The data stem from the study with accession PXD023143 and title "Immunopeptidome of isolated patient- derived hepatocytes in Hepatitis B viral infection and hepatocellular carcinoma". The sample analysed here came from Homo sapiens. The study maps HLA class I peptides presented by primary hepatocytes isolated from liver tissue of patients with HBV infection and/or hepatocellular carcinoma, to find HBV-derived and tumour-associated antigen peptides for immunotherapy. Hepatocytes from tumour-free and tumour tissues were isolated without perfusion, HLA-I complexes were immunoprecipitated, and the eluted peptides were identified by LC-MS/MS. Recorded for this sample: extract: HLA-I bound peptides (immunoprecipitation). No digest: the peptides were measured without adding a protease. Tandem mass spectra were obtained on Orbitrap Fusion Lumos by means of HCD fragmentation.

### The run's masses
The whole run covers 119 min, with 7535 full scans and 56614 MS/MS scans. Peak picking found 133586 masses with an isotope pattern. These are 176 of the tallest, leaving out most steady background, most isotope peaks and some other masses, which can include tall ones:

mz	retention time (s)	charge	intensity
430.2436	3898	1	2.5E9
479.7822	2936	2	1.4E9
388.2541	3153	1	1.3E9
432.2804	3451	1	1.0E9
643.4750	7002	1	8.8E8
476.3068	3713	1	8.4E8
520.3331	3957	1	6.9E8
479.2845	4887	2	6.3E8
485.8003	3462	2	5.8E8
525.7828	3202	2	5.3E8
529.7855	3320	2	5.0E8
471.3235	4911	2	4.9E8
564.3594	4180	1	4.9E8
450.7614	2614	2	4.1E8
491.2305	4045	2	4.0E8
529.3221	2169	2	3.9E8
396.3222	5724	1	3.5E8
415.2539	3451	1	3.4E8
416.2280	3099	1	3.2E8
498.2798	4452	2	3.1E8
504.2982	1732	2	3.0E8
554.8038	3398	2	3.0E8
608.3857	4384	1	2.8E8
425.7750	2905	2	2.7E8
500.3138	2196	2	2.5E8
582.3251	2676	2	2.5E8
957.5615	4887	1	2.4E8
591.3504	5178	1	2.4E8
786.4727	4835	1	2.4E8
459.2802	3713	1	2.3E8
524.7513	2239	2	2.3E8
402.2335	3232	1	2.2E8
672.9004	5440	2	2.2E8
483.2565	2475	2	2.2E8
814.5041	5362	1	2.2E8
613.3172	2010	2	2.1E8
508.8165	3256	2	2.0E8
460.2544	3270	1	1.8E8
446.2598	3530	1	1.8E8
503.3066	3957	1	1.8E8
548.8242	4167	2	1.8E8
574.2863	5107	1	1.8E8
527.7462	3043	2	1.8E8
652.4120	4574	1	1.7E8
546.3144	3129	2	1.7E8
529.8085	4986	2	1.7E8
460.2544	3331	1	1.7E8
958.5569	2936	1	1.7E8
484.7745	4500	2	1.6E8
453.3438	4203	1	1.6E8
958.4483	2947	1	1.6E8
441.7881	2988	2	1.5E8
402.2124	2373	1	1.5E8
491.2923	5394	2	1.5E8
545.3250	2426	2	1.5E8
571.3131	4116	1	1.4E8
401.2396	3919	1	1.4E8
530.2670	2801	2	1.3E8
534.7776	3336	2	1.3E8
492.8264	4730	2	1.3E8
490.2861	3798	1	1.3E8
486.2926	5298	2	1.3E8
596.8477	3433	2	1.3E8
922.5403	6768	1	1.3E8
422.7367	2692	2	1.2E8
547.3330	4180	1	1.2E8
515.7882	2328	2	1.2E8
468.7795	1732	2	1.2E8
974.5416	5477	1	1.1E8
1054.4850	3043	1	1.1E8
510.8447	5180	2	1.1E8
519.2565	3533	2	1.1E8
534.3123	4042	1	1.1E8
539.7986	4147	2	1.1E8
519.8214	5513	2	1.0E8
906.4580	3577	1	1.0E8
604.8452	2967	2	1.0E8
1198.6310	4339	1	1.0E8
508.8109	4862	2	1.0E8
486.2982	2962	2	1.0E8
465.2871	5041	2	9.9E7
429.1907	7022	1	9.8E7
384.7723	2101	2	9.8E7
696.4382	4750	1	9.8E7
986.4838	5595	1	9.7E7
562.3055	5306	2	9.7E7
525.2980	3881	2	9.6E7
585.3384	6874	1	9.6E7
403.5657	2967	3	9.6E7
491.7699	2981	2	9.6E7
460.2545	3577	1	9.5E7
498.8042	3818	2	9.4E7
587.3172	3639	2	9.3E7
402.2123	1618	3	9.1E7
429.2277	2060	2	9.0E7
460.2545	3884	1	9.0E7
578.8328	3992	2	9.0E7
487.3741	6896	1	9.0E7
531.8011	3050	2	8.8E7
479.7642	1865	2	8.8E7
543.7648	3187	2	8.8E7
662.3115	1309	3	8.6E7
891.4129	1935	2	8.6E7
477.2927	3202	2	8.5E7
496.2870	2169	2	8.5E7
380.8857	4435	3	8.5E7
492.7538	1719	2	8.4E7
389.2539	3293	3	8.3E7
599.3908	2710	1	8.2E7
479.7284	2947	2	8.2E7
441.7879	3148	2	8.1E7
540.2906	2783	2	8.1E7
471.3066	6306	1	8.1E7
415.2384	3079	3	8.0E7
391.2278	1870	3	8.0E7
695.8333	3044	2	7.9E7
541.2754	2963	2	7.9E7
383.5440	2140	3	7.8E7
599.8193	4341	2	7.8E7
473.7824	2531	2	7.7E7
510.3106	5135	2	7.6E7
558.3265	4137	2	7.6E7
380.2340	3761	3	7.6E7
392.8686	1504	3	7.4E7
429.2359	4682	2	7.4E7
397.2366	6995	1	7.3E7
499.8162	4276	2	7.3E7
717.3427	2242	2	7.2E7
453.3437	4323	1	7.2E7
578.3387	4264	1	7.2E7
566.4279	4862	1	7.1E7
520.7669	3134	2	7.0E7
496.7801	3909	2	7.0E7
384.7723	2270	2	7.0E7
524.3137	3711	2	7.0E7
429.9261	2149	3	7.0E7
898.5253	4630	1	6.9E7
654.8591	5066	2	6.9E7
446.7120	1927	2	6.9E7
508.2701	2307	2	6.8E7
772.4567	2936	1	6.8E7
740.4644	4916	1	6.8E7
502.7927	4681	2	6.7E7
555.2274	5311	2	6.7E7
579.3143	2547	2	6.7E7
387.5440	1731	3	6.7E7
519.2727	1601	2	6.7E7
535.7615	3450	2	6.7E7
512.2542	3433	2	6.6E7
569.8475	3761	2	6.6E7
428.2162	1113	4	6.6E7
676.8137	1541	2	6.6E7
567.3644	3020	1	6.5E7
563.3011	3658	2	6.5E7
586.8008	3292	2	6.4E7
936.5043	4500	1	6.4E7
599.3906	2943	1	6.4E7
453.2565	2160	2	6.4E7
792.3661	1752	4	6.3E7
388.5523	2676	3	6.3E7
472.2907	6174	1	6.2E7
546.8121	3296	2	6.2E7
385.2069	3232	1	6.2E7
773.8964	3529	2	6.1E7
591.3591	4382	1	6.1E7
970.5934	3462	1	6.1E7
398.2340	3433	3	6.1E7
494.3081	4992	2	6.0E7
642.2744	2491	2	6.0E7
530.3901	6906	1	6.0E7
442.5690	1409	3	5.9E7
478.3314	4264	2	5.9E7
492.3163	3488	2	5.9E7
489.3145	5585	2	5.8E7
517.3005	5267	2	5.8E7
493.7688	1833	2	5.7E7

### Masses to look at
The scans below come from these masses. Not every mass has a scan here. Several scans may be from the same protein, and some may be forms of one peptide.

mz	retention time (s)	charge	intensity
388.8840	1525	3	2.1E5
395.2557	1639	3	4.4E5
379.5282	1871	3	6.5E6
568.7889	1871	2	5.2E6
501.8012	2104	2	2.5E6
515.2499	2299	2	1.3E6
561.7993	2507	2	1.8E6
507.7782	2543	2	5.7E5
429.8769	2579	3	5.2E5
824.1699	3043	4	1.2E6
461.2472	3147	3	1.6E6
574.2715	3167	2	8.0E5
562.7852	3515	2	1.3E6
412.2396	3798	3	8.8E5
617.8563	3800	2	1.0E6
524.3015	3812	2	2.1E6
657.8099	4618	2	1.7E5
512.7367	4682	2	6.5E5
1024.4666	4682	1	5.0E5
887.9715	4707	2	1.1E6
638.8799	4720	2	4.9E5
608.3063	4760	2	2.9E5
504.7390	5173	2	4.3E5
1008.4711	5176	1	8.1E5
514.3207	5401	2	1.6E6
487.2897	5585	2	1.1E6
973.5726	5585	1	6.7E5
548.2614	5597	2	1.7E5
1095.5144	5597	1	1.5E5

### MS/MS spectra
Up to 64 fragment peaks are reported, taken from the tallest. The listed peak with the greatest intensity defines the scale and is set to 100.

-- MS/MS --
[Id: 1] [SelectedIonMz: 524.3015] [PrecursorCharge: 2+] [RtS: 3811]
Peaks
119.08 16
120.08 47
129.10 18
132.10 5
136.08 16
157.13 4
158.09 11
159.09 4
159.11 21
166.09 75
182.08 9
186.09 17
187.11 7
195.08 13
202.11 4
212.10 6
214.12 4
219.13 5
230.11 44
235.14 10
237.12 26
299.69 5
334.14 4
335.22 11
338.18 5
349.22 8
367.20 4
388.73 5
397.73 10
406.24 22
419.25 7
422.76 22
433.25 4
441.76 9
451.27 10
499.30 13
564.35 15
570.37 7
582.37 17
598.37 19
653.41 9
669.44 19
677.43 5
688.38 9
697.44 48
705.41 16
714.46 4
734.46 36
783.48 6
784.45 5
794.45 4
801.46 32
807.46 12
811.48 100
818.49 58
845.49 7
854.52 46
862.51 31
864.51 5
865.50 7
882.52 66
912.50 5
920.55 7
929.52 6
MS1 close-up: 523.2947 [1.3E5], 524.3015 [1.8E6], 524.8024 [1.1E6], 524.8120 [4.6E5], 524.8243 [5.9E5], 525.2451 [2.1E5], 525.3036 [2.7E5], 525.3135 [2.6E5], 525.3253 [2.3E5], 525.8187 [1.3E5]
Peptide candidates:
#1 TQIRVVNAF, probability 0.99
Protein: Plasma membrane calcium-transporting ATPase 1 (ATP2B1, P20020)
Peak assignments: y1 at 166.09 | y2 at 237.12 | y6 at 705.41 | y7 at 818.49 | b2 at 230.11 | b4 at 499.30 | b5 at 598.37 | b5²⁺ at 299.69 | b6 at 697.44 | b6²⁺ at 349.22 | b7 at 811.48 | b7²⁺ at 406.24 | b8 at 882.52 | b8²⁺ at 441.76 | y3-NH3 at 334.14 | y6-NH3 at 688.38 | y7-NH3 at 801.46 | y8-NH3 at 929.52 | b2-H2O at 212.10 | b7-NH3 at 794.45 | b7-NH3²⁺ at 397.73 | b8-H2O at 864.51 | b8-NH3²⁺ at 433.25 | a5 at 570.37 | a6 at 669.44 | a7 at 783.48 | a8 at 854.52 | internal NA-CO at 158.09 | internal NA at 186.09 | internal VN at 214.12 | imm F at 120.08
Probable second peptide in the scan: SVQGIIIYR (2+), giving b2 at 187.11 | y2 at 338.18 | y3 at 451.27 | y4 at 564.35 | y5 at 677.43 | y6 at 734.46 | y7 at 862.51

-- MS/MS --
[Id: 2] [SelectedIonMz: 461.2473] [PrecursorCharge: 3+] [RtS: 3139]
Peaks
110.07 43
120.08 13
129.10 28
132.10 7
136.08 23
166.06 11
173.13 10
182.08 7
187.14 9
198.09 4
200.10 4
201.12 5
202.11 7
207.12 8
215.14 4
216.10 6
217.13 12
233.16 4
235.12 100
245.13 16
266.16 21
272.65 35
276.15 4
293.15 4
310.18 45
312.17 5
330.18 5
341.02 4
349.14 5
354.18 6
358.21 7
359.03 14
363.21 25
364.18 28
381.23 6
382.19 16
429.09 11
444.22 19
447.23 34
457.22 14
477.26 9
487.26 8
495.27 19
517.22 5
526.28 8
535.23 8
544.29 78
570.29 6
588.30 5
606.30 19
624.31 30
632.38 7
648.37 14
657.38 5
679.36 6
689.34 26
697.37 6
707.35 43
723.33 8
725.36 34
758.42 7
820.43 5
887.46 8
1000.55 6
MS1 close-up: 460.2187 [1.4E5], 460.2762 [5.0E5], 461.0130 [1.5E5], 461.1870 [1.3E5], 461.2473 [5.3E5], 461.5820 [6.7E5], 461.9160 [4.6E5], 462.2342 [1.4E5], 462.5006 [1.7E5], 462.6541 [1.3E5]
Peptide candidates:
#1 HPFIETLPHKY, probability 0.99
Protein: Phosphatidylcholine translocator ABCB4 (ABCB4, P21439)
Peak assignments: y1 at 182.08 | y2 at 310.18 | y3 at 447.23 | y4 at 544.29 | y4²⁺ at 272.65 | y5 at 657.38 | y6 at 758.42 | y7 at 887.46 | y8 at 1000.55 | b2 at 235.12 | b3 at 382.19 | b4 at 495.27 | b5 at 624.31 | b6 at 725.36 | y2-NH3 at 293.15 | y4-H2O at 526.28 | b3-H2O at 364.18 | b4-H2O at 477.26 | b5-H2O at 606.30 | b6-H2O at 707.35 | b6-H2O²⁺ at 354.18 | b7-H2O at 820.43 | a2 at 207.12 | a6 at 697.37 | internal TL-CO at 187.14 | internal TL at 215.14 | internal PF-CO at 217.13 | internal PF at 245.13 | internal HK at 266.16 | internal PFI at 358.21 | internal PHK at 363.21 | internal PFIE at 487.26 | internal PFIET at 588.30 | imm H at 110.07 | imm F at 120.08 | imm Y at 136.08

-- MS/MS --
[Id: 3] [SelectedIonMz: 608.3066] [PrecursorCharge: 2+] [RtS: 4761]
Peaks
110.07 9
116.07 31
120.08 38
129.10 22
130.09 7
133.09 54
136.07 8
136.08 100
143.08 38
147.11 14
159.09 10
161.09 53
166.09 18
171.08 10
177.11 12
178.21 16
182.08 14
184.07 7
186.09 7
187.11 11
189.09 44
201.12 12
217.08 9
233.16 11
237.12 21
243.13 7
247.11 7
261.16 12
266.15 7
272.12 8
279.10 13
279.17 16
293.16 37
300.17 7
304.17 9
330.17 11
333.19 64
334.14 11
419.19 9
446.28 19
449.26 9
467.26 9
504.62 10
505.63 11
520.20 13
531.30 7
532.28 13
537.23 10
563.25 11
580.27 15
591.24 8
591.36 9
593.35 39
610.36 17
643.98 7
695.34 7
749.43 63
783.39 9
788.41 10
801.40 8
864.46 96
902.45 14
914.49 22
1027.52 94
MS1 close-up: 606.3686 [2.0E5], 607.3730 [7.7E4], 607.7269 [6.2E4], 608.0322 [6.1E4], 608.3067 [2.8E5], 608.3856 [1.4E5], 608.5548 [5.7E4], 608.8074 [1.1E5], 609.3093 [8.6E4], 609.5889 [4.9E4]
Peptide candidates:
#1 STYDGVFIWK, probability 0.99
Protein: TNF receptor-associated factor 2 (TRAF2, Q12933)
Peak assignments: y1 at 147.11 | y2 at 333.19 | y3 at 446.28 | y4 at 593.35 | y6 at 749.43 | y7 at 864.46 | y8 at 1027.52 | b2 at 189.09 | y1-H2O at 129.10 | y1-NH3 at 130.09 | b2-H2O at 171.08 | b3-H2O at 334.14 | a2 at 161.09 | internal FI-CO at 233.16 | internal FI at 261.16 | internal DGV at 272.12 | internal YD at 279.10 | internal IW at 300.17 | internal GVF at 304.17 | internal DGVF at 419.19 | imm F at 120.08 | imm Y at 136.08 | imm W at 159.09

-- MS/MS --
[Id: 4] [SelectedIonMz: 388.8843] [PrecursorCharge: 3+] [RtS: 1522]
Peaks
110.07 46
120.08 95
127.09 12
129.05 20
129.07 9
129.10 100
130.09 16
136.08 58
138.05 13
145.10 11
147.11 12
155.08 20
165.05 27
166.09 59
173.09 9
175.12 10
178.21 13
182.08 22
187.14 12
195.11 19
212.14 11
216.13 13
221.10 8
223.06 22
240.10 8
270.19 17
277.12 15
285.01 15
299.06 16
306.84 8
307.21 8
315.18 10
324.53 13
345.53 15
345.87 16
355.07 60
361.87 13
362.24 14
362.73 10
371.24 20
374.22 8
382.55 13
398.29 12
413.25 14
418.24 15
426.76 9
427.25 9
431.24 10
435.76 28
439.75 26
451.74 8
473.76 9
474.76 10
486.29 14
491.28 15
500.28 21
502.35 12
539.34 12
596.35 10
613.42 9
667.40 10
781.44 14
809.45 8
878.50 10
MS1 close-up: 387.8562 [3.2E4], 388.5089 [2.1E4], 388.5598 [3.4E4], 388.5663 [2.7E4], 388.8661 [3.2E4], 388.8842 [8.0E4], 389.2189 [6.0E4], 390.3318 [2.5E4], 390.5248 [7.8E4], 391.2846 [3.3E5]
Peptide candidates:
#1 RLKSKQEEF, probability 0.99
Protein: Beclin 1-associated autophagy-related key regulator (ATG14, Q6ZNE5)
Peak assignments: y1 at 166.09 | b2 at 270.19 | b3 at 398.29 | b5 at 613.42 | b5²⁺ at 307.21 | b6²⁺ at 371.24 | b7²⁺ at 435.76 | b8²⁺ at 500.28 | y2-H2O at 277.12 | b2-NH3²⁺ at 127.09 | b6-H2O²⁺ at 362.24 | b6-NH3²⁺ at 362.73 | b7-H2O²⁺ at 426.76 | b7-NH3²⁺ at 427.25 | b8-H2O²⁺ at 491.28 | imm F at 120.08

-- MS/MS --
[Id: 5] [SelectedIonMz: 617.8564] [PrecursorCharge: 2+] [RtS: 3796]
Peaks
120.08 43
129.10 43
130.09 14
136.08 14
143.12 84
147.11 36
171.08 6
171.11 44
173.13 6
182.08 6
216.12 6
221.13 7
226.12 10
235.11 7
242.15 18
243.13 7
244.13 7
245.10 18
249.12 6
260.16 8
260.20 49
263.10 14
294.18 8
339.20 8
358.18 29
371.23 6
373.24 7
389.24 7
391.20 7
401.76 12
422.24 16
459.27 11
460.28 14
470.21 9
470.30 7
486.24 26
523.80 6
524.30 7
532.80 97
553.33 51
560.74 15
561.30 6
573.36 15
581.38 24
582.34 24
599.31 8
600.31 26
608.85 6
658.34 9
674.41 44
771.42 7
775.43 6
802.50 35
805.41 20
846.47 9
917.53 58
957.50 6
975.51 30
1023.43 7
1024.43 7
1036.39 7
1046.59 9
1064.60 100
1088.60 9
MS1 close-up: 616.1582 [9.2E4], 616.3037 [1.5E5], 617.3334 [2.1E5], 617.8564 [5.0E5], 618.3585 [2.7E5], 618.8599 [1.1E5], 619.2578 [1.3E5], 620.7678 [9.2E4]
Peptide candidates:
#1 AVFDKTLAELK, probability 0.99
Protein: Activating transcription factor 7-interacting protein 1 (ATF7IP, Q6VMQ6)
Peak assignments: y1 at 147.11 | y2 at 260.20 | y3 at 389.24 | y4 at 460.28 | y5 at 573.36 | y6 at 674.41 | y7 at 802.50 | y7²⁺ at 401.76 | y8 at 917.53 | y8²⁺ at 459.27 | y9 at 1064.60 | y9²⁺ at 532.80 | y10²⁺ at 582.34 | b2 at 171.11 | b5 at 561.30 | b7 at 775.43 | b8 at 846.47 | b9 at 975.51 | b10 at 1088.60 | y1-H2O at 129.10 | y1-NH3 at 130.09 | y3-H2O at 371.23 | y9-H2O at 1046.59 | y9-H2O²⁺ at 523.80 | b9-H2O at 957.50 | a2 at 143.12 | precursor-H2O²⁺ at 608.85 | internal FD-CO at 235.11 | internal EL at 243.13 | internal DK at 244.13 | internal FD at 263.10 | internal FDK at 391.20 | imm F at 120.08 | y9-H2O²⁺ M+1 at 524.30

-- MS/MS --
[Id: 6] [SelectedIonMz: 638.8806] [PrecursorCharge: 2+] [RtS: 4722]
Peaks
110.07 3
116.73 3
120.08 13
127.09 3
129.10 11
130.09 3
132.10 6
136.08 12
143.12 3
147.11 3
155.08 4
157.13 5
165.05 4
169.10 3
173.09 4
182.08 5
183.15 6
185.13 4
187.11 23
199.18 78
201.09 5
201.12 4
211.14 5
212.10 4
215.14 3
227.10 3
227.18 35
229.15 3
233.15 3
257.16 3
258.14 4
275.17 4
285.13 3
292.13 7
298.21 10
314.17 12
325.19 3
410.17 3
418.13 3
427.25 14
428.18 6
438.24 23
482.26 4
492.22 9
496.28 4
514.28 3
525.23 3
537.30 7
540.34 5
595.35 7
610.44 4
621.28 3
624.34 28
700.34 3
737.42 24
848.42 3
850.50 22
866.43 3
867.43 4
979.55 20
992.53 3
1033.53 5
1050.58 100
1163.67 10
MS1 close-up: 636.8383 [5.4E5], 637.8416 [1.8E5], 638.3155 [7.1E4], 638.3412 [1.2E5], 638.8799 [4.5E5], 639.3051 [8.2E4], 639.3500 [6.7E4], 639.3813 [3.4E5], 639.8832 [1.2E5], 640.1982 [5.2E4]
Peptide candidates:
#1 IIAEILSVYQK, probability 0.99
Protein: Acetyl-coenzyme A synthetase 2-like, mitochondrial (ACSS1, Q9NUB1)
Peak assignments: y1 at 147.11 | y2 at 275.17 | y3 at 438.24 | y4 at 537.30 | y5 at 624.34 | y6 at 737.42 | y7 at 850.50 | y8 at 979.55 | y9 at 1050.58 | y10 at 1163.67 | b2 at 227.18 | b3 at 298.21 | b4 at 427.25 | b5 at 540.34 | y1-H2O at 129.10 | y1-NH3 at 130.09 | y2-H2O at 257.16 | y2-NH3 at 258.14 | a2 at 199.18 | internal IA-CO at 157.13 | internal SV-H2O at 169.10 | internal AE-CO at 173.09 | internal IA at 185.13 | internal SV at 187.11 | internal AE at 201.09 | internal LS at 201.12 | internal YQ at 292.13 | internal IAE at 314.17 | imm Y at 136.08

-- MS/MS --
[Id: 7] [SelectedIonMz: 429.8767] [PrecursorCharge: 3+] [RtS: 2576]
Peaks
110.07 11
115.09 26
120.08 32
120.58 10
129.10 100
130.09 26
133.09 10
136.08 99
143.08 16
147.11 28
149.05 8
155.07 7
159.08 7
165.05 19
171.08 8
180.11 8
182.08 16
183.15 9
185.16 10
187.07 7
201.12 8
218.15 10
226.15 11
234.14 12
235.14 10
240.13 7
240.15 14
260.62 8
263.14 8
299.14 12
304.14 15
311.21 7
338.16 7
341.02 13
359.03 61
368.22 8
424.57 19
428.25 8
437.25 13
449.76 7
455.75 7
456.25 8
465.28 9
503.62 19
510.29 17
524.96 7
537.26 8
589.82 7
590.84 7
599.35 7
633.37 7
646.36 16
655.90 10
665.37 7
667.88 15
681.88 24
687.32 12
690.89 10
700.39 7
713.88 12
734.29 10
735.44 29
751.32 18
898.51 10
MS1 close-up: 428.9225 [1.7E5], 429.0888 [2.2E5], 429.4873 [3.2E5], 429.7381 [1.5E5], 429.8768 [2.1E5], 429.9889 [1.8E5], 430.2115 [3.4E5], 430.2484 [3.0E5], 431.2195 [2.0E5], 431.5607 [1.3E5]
Peptide candidates:
#1 RM[Oxidation]FNGEKINY, probability 0.90
Protein: Glucose-6-phosphate isomerase (GPI, P06744)
Peak assignments: y1 at 182.08 | b2 at 304.14 | b6 at 751.32 | b2-CH4SO at 240.15 | b6-CH4SO at 687.32 | b6-NH3 at 734.29 | imm F at 120.08 | imm Y at 136.08

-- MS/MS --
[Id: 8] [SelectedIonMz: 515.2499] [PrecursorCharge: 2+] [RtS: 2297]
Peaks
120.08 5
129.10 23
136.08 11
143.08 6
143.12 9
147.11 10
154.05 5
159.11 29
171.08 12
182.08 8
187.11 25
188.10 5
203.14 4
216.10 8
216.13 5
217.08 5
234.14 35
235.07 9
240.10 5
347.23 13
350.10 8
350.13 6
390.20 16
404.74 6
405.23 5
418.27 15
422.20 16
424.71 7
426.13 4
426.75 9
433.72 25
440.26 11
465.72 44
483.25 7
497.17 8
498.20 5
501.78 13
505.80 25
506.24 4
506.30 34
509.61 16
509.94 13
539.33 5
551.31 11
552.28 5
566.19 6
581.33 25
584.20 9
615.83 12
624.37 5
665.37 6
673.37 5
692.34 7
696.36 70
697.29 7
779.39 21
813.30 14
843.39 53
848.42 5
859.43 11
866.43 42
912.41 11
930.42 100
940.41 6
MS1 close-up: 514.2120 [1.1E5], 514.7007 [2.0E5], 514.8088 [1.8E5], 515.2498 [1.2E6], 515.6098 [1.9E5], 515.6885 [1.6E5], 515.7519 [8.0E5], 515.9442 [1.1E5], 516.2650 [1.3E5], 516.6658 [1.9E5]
Peptide candidates:
#1 VSM[Oxidation]DYAISK, probability 0.99
Protein: Zinc finger protein 777 (ZNF777, Q9ULD5)
Peak assignments: y1 at 147.11 | y2 at 234.14 | y3 at 347.23 | y4 at 418.27 | y5 at 581.33 | y6 at 696.36 | y7 at 843.39 | y7²⁺ at 422.20 | y8 at 930.42 | y8²⁺ at 465.72 | b2 at 187.11 | y1-H2O at 129.10 | y2-H2O at 216.13 | y7-CH4SO at 779.39 | y7-CH4SO²⁺ at 390.20 | y8-CH4SO at 866.43 | y8-H2O at 912.41 | y8-CH4SO²⁺ at 433.72 | a2 at 159.11 | precursor-CH4SO²⁺ at 483.25 | precursor-H2O²⁺ at 506.24 | internal SM[Oxidation] at 235.07 | internal SM[Oxidation]D at 350.10 | internal DYA at 350.13 | internal M[Oxidation]DY at 426.13 | internal M[Oxidation]DYA at 497.17 | imm Y at 136.08

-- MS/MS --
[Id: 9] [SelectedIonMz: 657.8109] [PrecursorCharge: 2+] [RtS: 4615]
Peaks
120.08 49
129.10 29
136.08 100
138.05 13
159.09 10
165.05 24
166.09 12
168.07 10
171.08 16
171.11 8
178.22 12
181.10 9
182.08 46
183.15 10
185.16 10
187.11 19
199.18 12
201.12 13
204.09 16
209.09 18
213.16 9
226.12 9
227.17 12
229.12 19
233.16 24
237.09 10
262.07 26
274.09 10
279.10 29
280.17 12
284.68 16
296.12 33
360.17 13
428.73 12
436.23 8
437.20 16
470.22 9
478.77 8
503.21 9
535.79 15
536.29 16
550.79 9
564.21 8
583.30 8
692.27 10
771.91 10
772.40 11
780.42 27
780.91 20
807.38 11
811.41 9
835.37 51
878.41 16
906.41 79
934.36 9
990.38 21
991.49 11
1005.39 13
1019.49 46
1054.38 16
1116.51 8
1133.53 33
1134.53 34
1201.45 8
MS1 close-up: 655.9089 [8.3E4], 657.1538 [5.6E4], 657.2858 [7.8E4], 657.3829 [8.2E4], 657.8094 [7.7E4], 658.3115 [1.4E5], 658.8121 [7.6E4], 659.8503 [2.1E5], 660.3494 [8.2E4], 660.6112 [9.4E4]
Peptide candidates:
#1 [Gln->pyro-Glu]-QPVEFNHAINY, probability 0.99
Protein: Paired amphipathic helix protein Sin3a (SIN3A, Q96ST3)
Peak assignments: y1 at 182.08 | y2 at 296.12 | y7 at 878.41 | b2 at 209.09 | b4 at 437.20 | b7 at 835.37 | b8 at 906.41 | b9 at 1019.49 | b10 at 1133.53 | y2-NH3 at 279.10 | b10-NH3 at 1116.51 | a2 at 181.10 | a3 at 280.17 | a7 at 807.38 | a9 at 991.49 | internal VE-CO at 201.12 | internal VE at 229.12 | internal NHAI at 436.23 | internal FNHA at 470.22 | imm F at 120.08 | imm Y at 136.08 | b10 M+1 at 1134.53

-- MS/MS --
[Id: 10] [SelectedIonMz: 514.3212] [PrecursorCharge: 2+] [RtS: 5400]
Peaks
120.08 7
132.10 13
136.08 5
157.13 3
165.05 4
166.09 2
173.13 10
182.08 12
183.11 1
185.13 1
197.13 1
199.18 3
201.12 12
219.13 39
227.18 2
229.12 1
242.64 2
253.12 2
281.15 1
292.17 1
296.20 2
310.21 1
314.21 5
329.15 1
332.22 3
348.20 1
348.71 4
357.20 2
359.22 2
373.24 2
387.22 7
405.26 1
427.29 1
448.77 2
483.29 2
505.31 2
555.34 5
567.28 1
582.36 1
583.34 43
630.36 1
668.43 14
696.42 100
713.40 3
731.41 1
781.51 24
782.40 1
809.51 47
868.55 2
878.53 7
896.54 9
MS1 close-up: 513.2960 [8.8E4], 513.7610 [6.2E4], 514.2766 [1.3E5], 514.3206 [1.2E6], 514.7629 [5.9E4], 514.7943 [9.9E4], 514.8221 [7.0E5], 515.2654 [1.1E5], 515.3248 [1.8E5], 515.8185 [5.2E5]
Peptide candidates:
#1 RMVPVLLSL, probability 0.99
Protein: Zinc-alpha-2-glycoprotein (AZGP1, P25311)
Peak assignments: y1 at 132.10 | y2 at 219.13 | y3 at 332.22 | b3 at 387.22 | b4²⁺ at 242.64 | b5 at 583.34 | b5²⁺ at 292.17 | b6 at 696.42 | b6²⁺ at 348.71 | b7 at 809.51 | b7²⁺ at 405.26 | b8 at 896.54 | b8²⁺ at 448.77 | y2-H2O at 201.12 | y3-H2O at 314.21 | y4-H2O at 427.29 | b8-H2O at 878.53 | a3 at 359.22 | a5 at 555.34 | a6 at 668.43 | a7 at 781.51 | a8 at 868.55 | precursor-H2O²⁺ at 505.31 | internal VP at 197.13 | internal LL-CO at 199.18 | internal LL at 227.18 | internal VPV at 296.20 | internal PVL at 310.21

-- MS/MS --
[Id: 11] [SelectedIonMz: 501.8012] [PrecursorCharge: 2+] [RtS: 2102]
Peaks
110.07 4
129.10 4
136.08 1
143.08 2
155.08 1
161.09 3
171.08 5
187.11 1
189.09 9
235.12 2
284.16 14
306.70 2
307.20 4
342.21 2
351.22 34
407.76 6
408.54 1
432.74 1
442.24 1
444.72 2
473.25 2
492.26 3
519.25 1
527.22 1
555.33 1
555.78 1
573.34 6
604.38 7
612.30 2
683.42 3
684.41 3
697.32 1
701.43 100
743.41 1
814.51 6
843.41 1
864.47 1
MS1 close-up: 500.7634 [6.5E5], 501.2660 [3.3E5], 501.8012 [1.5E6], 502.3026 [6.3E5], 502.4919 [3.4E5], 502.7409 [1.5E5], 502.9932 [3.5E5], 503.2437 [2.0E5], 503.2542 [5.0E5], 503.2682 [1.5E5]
Peptide candidates:
#1 STIPTSRLK, probability 0.99
Protein: Plasma membrane calcium-transporting ATPase 1 (ATP2B1, P20020)
Peak assignments: y5 at 604.38 | y6 at 701.43 | y6²⁺ at 351.22 | y7 at 814.51 | y7²⁺ at 407.76 | b2 at 189.09 | b7 at 743.41 | y1-H2O at 129.10 | y6-H2O at 683.42 | y6-NH3 at 684.41 | y6-H2O²⁺ at 342.21 | b2-H2O at 171.08 | b3-H2O at 284.16 | a2 at 161.09 | internal PTSR at 442.24 | internal PTSRL at 555.33

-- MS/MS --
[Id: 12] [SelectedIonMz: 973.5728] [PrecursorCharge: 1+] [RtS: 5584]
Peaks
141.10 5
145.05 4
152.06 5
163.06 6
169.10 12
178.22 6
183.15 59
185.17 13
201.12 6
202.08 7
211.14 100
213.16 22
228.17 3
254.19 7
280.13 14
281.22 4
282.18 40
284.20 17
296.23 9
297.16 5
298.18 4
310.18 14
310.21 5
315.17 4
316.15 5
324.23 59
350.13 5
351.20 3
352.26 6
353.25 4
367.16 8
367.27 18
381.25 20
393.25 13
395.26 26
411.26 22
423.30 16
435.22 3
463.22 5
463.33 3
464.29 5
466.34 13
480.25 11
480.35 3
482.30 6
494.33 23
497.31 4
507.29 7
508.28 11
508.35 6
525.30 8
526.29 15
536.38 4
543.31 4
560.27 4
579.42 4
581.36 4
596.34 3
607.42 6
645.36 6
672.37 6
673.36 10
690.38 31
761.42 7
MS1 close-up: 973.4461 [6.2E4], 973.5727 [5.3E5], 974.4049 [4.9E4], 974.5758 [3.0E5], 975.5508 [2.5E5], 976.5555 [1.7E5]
Peptide candidates:
#1 VIAPIISNF, probability 0.99
Protein: Solute carrier family 12 member 2 (SLC12A2, P55011)
Peak assignments: y2 at 280.13 | y3 at 367.16 | y4 at 480.25 | y6 at 690.38 | y7 at 761.42 | b2 at 213.16 | b3 at 284.20 | b4 at 381.25 | b5 at 494.33 | b6 at 607.42 | y4-NH3 at 463.22 | y6-H2O at 672.37 | y6-NH3 at 673.36 | a2 at 185.17 | a4 at 353.25 | a5 at 466.34 | a6 at 579.42 | internal IAP at 282.18 | internal ISN-H2O at 297.16 | internal ISN at 315.17 | internal PII at 324.23 | internal IAPI at 395.26 | internal PIIS at 411.26 | internal PIISN at 525.30

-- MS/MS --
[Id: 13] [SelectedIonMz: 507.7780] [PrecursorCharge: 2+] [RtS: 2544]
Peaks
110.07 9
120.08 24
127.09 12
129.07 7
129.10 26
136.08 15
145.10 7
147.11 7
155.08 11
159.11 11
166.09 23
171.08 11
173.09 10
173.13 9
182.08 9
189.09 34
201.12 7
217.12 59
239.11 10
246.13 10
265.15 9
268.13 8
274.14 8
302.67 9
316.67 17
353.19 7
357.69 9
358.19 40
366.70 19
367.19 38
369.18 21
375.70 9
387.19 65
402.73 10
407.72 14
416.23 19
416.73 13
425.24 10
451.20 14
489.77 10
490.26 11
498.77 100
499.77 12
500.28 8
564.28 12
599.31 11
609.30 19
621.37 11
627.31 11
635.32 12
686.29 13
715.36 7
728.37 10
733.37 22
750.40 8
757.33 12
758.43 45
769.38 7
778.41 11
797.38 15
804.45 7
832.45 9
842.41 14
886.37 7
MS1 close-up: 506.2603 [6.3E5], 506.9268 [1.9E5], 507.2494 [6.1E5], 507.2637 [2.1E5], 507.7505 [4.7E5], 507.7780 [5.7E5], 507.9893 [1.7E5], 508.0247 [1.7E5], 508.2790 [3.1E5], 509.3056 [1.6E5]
Peptide candidates:
#1 QQHRVTVF, probability 0.95
Protein: Long-chain fatty acid transport protein 3 (SLC27A3, Q5K4L6)
Peak assignments: y1 at 166.09 | y2 at 265.15 | y5 at 621.37 | y6 at 758.43 | b6 at 750.40 | b6²⁺ at 375.70 | b7²⁺ at 425.24 | b2-H2O at 239.11 | b5-NH3²⁺ at 316.67 | b6-NH3 at 733.37 | b6-H2O²⁺ at 366.70 | b6-NH3²⁺ at 367.19 | b7-NH3 at 832.45 | b7-H2O²⁺ at 416.23 | b7-NH3²⁺ at 416.73 | precursor-H2O²⁺ at 498.77 | imm H at 110.07 | imm F at 120.08

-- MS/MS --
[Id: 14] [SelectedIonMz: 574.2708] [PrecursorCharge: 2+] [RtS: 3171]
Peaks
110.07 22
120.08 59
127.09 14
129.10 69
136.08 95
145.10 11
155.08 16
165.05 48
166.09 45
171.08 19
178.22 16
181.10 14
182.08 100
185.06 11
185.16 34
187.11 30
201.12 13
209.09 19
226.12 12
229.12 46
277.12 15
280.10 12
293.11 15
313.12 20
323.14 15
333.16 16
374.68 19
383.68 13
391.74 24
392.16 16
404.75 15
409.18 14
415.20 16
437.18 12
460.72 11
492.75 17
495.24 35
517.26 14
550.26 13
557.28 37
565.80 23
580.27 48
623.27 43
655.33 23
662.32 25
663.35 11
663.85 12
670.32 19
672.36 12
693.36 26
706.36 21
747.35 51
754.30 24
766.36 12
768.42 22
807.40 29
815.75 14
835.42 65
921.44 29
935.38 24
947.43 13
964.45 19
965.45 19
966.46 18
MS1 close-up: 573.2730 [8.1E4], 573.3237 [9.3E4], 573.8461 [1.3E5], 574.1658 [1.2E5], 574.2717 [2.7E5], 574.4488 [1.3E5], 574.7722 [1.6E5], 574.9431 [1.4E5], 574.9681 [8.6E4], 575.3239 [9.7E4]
Peptide candidates:
#1 VIKSEDYMY, probability 0.98
Protein: Paired amphipathic helix protein Sin3a (SIN3A, Q96ST3)
Peak assignments: y1 at 182.08 | y2 at 313.12 | y7 at 935.38 | b6 at 672.36 | b7 at 835.42 | b8 at 966.46 | b6-NH3 at 655.33 | a2 at 185.16 | imm Y at 136.08

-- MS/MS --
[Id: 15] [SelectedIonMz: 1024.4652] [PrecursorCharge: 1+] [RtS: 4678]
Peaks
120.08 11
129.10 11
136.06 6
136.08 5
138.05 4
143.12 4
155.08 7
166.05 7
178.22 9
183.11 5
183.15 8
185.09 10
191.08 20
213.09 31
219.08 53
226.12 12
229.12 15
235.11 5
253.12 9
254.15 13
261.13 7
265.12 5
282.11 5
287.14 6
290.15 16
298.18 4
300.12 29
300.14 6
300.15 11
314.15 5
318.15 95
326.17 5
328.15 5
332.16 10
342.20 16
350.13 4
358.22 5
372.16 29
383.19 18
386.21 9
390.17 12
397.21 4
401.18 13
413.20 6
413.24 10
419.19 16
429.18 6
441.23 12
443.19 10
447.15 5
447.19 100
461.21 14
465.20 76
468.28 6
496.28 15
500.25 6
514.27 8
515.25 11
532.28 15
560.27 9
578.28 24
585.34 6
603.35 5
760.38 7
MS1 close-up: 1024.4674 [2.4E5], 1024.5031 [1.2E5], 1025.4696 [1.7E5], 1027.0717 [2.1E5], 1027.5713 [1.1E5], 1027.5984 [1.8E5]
Peptide candidates:
#1 M[Oxidation]AVELPDSF, probability 0.98
Protein: Beta-adrenergic receptor kinase 1 (GRK2, P25098)
Peak assignments: y2 at 253.12 | y4 at 465.20 | y5 at 578.28 | b2 at 219.08 | b3 at 318.15 | b4 at 447.19 | b5 at 560.27 | y2-H2O at 235.11 | y3-H2O at 350.13 | b2-CH4SO at 155.08 | b3-CH4SO at 254.15 | b4-CH4SO at 383.19 | b4-H2O at 429.18 | b5-CH4SO at 496.28 | a2 at 191.08 | a3 at 290.15 | a4 at 419.19 | a5 at 532.28 | internal PD-CO at 185.09 | internal PD at 213.09 | internal VE at 229.12 | internal PDS-H2O at 282.11 | internal PDS at 300.12 | internal AVE at 300.15 | internal LPD at 326.17 | internal VEL at 342.20 | internal LPDS at 413.20 | internal AVEL at 413.24 | imm F at 120.08

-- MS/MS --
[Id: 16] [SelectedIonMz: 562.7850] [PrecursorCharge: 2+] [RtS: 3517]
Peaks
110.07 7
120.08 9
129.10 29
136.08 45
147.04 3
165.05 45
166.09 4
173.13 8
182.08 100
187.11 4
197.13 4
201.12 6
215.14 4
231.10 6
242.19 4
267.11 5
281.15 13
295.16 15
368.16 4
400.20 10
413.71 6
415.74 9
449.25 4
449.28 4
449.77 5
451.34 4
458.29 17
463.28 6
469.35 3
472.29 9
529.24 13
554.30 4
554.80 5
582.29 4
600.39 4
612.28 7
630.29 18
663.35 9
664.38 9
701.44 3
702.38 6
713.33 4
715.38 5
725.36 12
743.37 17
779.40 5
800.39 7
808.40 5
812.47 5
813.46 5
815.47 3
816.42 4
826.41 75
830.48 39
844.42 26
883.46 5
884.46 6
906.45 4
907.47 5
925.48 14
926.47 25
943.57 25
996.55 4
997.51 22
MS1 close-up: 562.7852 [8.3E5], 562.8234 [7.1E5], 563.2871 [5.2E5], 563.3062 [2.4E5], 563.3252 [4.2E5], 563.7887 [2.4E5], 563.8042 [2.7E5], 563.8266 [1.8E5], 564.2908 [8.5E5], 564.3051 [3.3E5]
Peptide candidates:
#1 YVHETLTVY, probability 0.99
Protein: Protein cereblon (CRBN, Q96SW2)
Peak assignments: y1 at 182.08 | y2 at 281.15 | b3 at 400.20 | b4 at 529.24 | b5 at 630.29 | b6 at 743.37 | b7 at 844.42 | b5-H2O at 612.28 | b7-H2O at 826.41 | b7-H2O²⁺ at 413.71 | b8-H2O at 925.48 | a6 at 715.38 | internal TV-CO at 173.13 | internal TL-H2O at 197.13 | internal TV at 201.12 | internal TL at 215.14 | internal ET at 231.10 | internal HE at 267.11 | internal HET at 368.16 | imm H at 110.07 | imm Y at 136.08

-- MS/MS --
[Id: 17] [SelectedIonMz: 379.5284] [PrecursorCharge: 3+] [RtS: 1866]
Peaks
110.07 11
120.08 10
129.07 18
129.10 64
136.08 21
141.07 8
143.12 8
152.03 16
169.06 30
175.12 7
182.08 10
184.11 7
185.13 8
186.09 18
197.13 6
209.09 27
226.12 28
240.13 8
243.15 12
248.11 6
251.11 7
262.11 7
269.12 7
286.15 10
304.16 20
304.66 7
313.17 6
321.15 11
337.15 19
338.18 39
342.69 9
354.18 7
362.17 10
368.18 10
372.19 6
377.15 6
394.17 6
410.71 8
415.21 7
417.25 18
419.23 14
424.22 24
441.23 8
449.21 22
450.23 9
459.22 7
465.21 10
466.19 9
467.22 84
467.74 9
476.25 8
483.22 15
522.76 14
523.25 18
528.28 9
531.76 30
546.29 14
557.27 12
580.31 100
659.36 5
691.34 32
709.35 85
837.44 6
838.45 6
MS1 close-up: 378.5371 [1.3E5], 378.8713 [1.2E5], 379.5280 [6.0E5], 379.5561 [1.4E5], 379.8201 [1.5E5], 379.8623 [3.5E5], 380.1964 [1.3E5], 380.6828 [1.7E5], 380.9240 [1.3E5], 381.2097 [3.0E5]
Peptide candidates:
#1 GQNKELERY, probability 0.99
Protein: Phosphatidylcholine translocator ABCB4 (ABCB4, P21439)
Peak assignments: y1 at 182.08 | y2 at 338.18 | y3 at 467.22 | y4 at 580.31 | y5 at 709.35 | y6 at 837.44 | y6²⁺ at 419.23 | y7²⁺ at 476.25 | b2 at 186.09 | b5 at 557.27 | y2-NH3 at 321.15 | y3-H2O at 449.21 | y5-H2O at 691.34 | y6-NH3²⁺ at 410.71 | y7-NH3²⁺ at 467.74 | y8-NH3²⁺ at 531.76 | b2-NH3 at 169.06 | internal NK at 243.15 | internal ER at 286.15 | internal NKE-H2O at 354.18 | internal NKE at 372.19 | internal ELER at 528.28 | imm Y at 136.08 | y6 M+1 at 838.45

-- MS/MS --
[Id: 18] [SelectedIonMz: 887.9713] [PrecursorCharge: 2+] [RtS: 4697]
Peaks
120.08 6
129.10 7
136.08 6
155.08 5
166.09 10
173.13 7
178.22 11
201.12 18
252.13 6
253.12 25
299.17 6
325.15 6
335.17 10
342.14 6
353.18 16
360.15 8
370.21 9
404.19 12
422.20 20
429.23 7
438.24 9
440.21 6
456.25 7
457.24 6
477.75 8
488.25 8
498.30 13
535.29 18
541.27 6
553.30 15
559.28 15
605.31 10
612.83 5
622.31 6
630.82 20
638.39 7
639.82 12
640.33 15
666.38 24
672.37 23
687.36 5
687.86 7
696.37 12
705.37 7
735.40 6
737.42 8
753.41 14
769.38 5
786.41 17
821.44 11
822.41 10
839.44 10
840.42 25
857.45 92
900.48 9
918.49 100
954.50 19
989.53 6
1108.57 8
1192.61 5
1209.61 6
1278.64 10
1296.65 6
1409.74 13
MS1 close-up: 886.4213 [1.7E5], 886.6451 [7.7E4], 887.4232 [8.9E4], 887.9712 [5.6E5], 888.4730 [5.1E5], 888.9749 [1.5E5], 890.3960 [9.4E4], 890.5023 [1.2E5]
Peptide candidates:
#1 SGSQKALNAPPGTSLISF, probability 0.99
Protein: Alanine--glyoxylate aminotransferase (AGXT, P21549)
Peak assignments: y1 at 166.09 | y2 at 253.12 | y8 at 821.44 | y9 at 918.49 | y10 at 989.53 | b4 at 360.15 | b5 at 488.25 | b6 at 559.28 | b7 at 672.37 | b8 at 786.41 | b9 at 857.45 | b9²⁺ at 429.23 | b10 at 954.50 | b10²⁺ at 477.75 | b12 at 1108.57 | b13 at 1209.61 | b13²⁺ at 605.31 | b14 at 1296.65 | b15 at 1409.74 | b15²⁺ at 705.37 | y9-H2O at 900.48 | b4-H2O at 342.14 | b6-H2O at 541.27 | b8-NH3 at 769.38 | b9-H2O at 839.44 | b9-NH3 at 840.42 | b14-H2O at 1278.64 | b14-H2O²⁺ at 639.82 | b15-H2O²⁺ at 696.37 | internal PG at 155.08 | internal SL-CO at 173.13 | internal SL at 201.12 | internal PPG at 252.13 | internal ALN at 299.17 | internal PPGT at 353.18 | internal ALNA at 370.21 | internal PPGTS at 440.21 | internal PGTSL at 456.25 | internal PPGTSL at 553.30 | imm F at 120.08 | b14-H2O²⁺ M+1 at 640.33

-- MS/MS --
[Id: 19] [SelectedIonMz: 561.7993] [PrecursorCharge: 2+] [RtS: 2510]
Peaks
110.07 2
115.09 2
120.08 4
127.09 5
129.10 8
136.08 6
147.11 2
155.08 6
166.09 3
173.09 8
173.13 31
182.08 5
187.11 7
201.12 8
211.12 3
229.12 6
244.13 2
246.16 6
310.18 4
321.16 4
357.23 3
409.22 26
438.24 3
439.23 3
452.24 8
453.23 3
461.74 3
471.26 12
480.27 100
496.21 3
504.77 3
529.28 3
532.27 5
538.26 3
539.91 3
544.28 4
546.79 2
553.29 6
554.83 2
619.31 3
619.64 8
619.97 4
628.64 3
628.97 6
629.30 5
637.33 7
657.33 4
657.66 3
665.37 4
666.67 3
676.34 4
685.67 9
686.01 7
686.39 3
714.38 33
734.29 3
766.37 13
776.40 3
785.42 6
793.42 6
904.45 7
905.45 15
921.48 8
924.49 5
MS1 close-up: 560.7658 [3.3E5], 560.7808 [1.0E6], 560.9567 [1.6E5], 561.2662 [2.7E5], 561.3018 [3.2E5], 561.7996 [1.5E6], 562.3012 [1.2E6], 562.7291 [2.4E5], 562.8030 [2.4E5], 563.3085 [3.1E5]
Peptide candidates:
#1 SLREVEARY, probability 0.99
Protein: Keratin, type I cytoskeletal 18 (KRT18, P05783) (or a close relative)
Peak assignments: y1 at 182.08 | y3 at 409.22 | y4 at 538.26 | y5 at 637.33 | y6 at 766.37 | y7²⁺ at 461.74 | b2 at 201.12 | b3 at 357.23 | b6 at 714.38 | b7 at 785.42 | b8²⁺ at 471.26 | y2-NH3 at 321.16 | y7-NH3 at 905.45 | y7-NH3²⁺ at 453.23 | b8-NH3 at 924.49 | a2 at 173.13 | precursor-NH3²⁺ at 553.29 | internal EV at 229.12 | imm Y at 136.08

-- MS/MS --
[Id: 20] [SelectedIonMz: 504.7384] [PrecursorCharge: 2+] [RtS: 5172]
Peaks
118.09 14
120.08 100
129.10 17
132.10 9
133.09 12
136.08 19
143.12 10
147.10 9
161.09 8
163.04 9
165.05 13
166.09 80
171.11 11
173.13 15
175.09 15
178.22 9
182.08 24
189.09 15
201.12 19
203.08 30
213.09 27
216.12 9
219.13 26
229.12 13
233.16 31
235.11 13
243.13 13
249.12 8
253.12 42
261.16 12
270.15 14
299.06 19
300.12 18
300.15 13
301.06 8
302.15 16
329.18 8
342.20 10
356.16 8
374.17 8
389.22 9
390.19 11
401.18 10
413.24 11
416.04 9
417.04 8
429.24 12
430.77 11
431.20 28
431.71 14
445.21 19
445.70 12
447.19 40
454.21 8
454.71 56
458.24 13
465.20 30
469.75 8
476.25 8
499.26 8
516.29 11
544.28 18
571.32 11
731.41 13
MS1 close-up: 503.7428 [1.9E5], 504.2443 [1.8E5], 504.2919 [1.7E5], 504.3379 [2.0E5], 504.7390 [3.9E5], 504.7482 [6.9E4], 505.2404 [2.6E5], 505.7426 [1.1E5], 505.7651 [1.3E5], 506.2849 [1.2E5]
Compared with scan 15, the neutral mass is about 16.00 Da lighter. Recurring here: that scan's y2 and y4. Moved by the same mass: scan 15's b2 to 203.08, b3 to 302.15, b4 to 431.20, b5 to 544.28.
Peptide candidates:
#1 MAVELPDSF, probability 0.99
Protein: Beta-adrenergic receptor kinase 1 (GRK2, P25098)
Peak assignments: y1 at 166.09 | y2 at 253.12 | y4 at 465.20 | b2 at 203.08 | b3 at 302.15 | b4 at 431.20 | b5 at 544.28 | y2-H2O at 235.11 | y4-H2O at 447.19 | a2 at 175.09 | a5 at 516.29 | internal PDS at 300.12 | internal AVE at 300.15 | internal VEL at 342.20 | internal AVEL at 413.24 | imm F at 120.08

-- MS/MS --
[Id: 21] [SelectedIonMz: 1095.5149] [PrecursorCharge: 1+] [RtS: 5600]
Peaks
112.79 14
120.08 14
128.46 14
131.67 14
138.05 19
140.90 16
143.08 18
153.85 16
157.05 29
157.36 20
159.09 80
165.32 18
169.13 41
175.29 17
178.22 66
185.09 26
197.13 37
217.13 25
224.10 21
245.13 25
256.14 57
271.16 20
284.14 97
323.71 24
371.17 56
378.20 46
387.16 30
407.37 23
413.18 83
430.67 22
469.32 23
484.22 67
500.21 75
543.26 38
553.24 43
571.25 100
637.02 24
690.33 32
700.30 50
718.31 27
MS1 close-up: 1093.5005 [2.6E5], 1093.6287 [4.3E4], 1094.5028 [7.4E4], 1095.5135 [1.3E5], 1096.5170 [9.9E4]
Peptide candidates:
#1 SPWEAFPVY, probability 0.99
Protein: NADH dehydrogenase [ubiquinone] iron-sulfur protein 3, mitochondrial (NDUFS3, O75489)
Peak assignments: y3 at 378.20 | b2 at 185.09 | b3 at 371.17 | b4 at 500.21 | b5 at 571.25 | b6 at 718.31 | b5-H2O at 553.24 | b6-H2O at 700.30 | a5 at 543.26 | a6 at 690.33 | internal WEA at 387.16 | internal PWE at 413.18 | internal PWEA at 484.22 | imm F at 120.08 | imm W at 159.09

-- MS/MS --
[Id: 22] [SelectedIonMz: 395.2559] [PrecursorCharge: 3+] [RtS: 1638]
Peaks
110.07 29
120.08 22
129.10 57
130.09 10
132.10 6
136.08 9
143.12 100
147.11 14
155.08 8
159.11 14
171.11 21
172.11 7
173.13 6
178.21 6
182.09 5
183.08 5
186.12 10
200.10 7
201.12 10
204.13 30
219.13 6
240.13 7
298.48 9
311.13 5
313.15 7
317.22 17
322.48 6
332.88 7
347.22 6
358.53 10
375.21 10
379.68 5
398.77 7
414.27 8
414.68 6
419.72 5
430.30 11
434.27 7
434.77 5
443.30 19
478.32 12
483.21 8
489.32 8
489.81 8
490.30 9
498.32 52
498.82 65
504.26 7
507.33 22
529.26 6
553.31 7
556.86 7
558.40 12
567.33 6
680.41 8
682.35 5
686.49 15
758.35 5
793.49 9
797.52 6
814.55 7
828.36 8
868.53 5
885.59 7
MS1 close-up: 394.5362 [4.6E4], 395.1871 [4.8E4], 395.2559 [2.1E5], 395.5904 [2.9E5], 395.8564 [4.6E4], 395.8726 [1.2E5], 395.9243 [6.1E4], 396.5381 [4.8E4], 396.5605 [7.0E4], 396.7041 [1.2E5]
Peptide candidates:
#1 AVQAQKKILGK, probability 0.99
Protein: Tumor necrosis factor alpha-induced protein 8 (TNFAIP8, O95379)
Peak assignments: y1 at 147.11 | y2 at 204.13 | y3 at 317.22 | y3²⁺ at 159.11 | y4 at 430.30 | y5 at 558.40 | y6 at 686.49 | y7 at 814.55 | y8 at 885.59 | y8²⁺ at 443.30 | y9²⁺ at 507.33 | y10²⁺ at 556.86 | b2 at 171.11 | b8²⁺ at 434.27 | y1-H2O at 129.10 | y1-NH3 at 130.09 | y2-H2O at 186.12 | y7-NH3 at 797.52 | y9-NH3²⁺ at 498.82 | a2 at 143.12 | internal QA-CO at 172.11 | internal QA at 200.10

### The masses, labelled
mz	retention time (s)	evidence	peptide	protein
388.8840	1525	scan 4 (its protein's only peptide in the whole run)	RLKSKQEEF	ATG14 (rests on one peptide)
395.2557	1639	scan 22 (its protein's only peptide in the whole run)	AVQAQKKILGK	TNFAIP8 (rests on one peptide)
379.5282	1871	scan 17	GQNKELERY	ABCB4
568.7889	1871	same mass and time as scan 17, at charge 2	GQNKELERY	ABCB4
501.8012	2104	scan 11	STIPTSRLK	ATP2B1
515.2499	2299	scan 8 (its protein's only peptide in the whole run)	VSM[Oxidation]DYAISK	ZNF777 (rests on one peptide)
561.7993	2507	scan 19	SLREVEARY	KRT18 (or a close relative)
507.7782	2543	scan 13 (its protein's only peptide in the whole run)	QQHRVTVF	SLC27A3 (rests on one peptide)
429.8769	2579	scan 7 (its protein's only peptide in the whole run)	RM[Oxidation]FNGEKINY	GPI (rests on one peptide)
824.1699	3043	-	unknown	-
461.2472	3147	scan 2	HPFIETLPHKY	ABCB4
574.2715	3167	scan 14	VIKSEDYMY	SIN3A
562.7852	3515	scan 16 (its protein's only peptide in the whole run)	YVHETLTVY	CRBN (rests on one peptide)
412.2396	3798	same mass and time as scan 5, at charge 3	AVFDKTLAELK	ATF7IP
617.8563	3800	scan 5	AVFDKTLAELK	ATF7IP
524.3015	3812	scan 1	TQIRVVNAF	ATP2B1
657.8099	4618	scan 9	[Gln->pyro-Glu]-QPVEFNHAINY	SIN3A
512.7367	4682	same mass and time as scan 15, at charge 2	M[Oxidation]AVELPDSF	GRK2
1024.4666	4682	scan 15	M[Oxidation]AVELPDSF	GRK2
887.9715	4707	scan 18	SGSQKALNAPPGTSLISF	AGXT
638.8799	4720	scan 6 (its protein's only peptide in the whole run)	IIAEILSVYQK	ACSS1 (rests on one peptide)
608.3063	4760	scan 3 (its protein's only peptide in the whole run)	STYDGVFIWK	TRAF2 (rests on one peptide)
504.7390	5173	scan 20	MAVELPDSF	GRK2
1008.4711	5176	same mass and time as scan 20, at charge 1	MAVELPDSF	GRK2
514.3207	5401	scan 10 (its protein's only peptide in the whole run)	RMVPVLLSL	AZGP1 (rests on one peptide)
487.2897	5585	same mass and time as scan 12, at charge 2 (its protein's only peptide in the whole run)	VIAPIISNF	SLC12A2 (rests on one peptide)
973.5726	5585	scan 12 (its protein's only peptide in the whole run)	VIAPIISNF	SLC12A2 (rests on one peptide)
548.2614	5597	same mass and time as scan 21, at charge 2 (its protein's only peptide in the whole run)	SPWEAFPVY	NDUFS3 (rests on one peptide)
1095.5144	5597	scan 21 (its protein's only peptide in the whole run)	SPWEAFPVY	NDUFS3 (rests on one peptide)

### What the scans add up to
- Scans 1 and 11: 2 peptides of Plasma membrane calcium-transporting ATPase 1 (ATP2B1, P20020). These scans cover residues 1059-1067 and 1116-1124 of its 1220 residues.
- Scans 2 and 17: 2 peptides of Phosphatidylcholine translocator ABCB4 (ABCB4, P21439). These scans cover residues 271-279 and 1161-1171 of its 1286 residues.
- Scans 9 and 14: 2 peptides of Paired amphipathic helix protein Sin3a (SIN3A, Q96ST3). These scans cover residues 300-310 and 1179-1187 of its 1273 residues.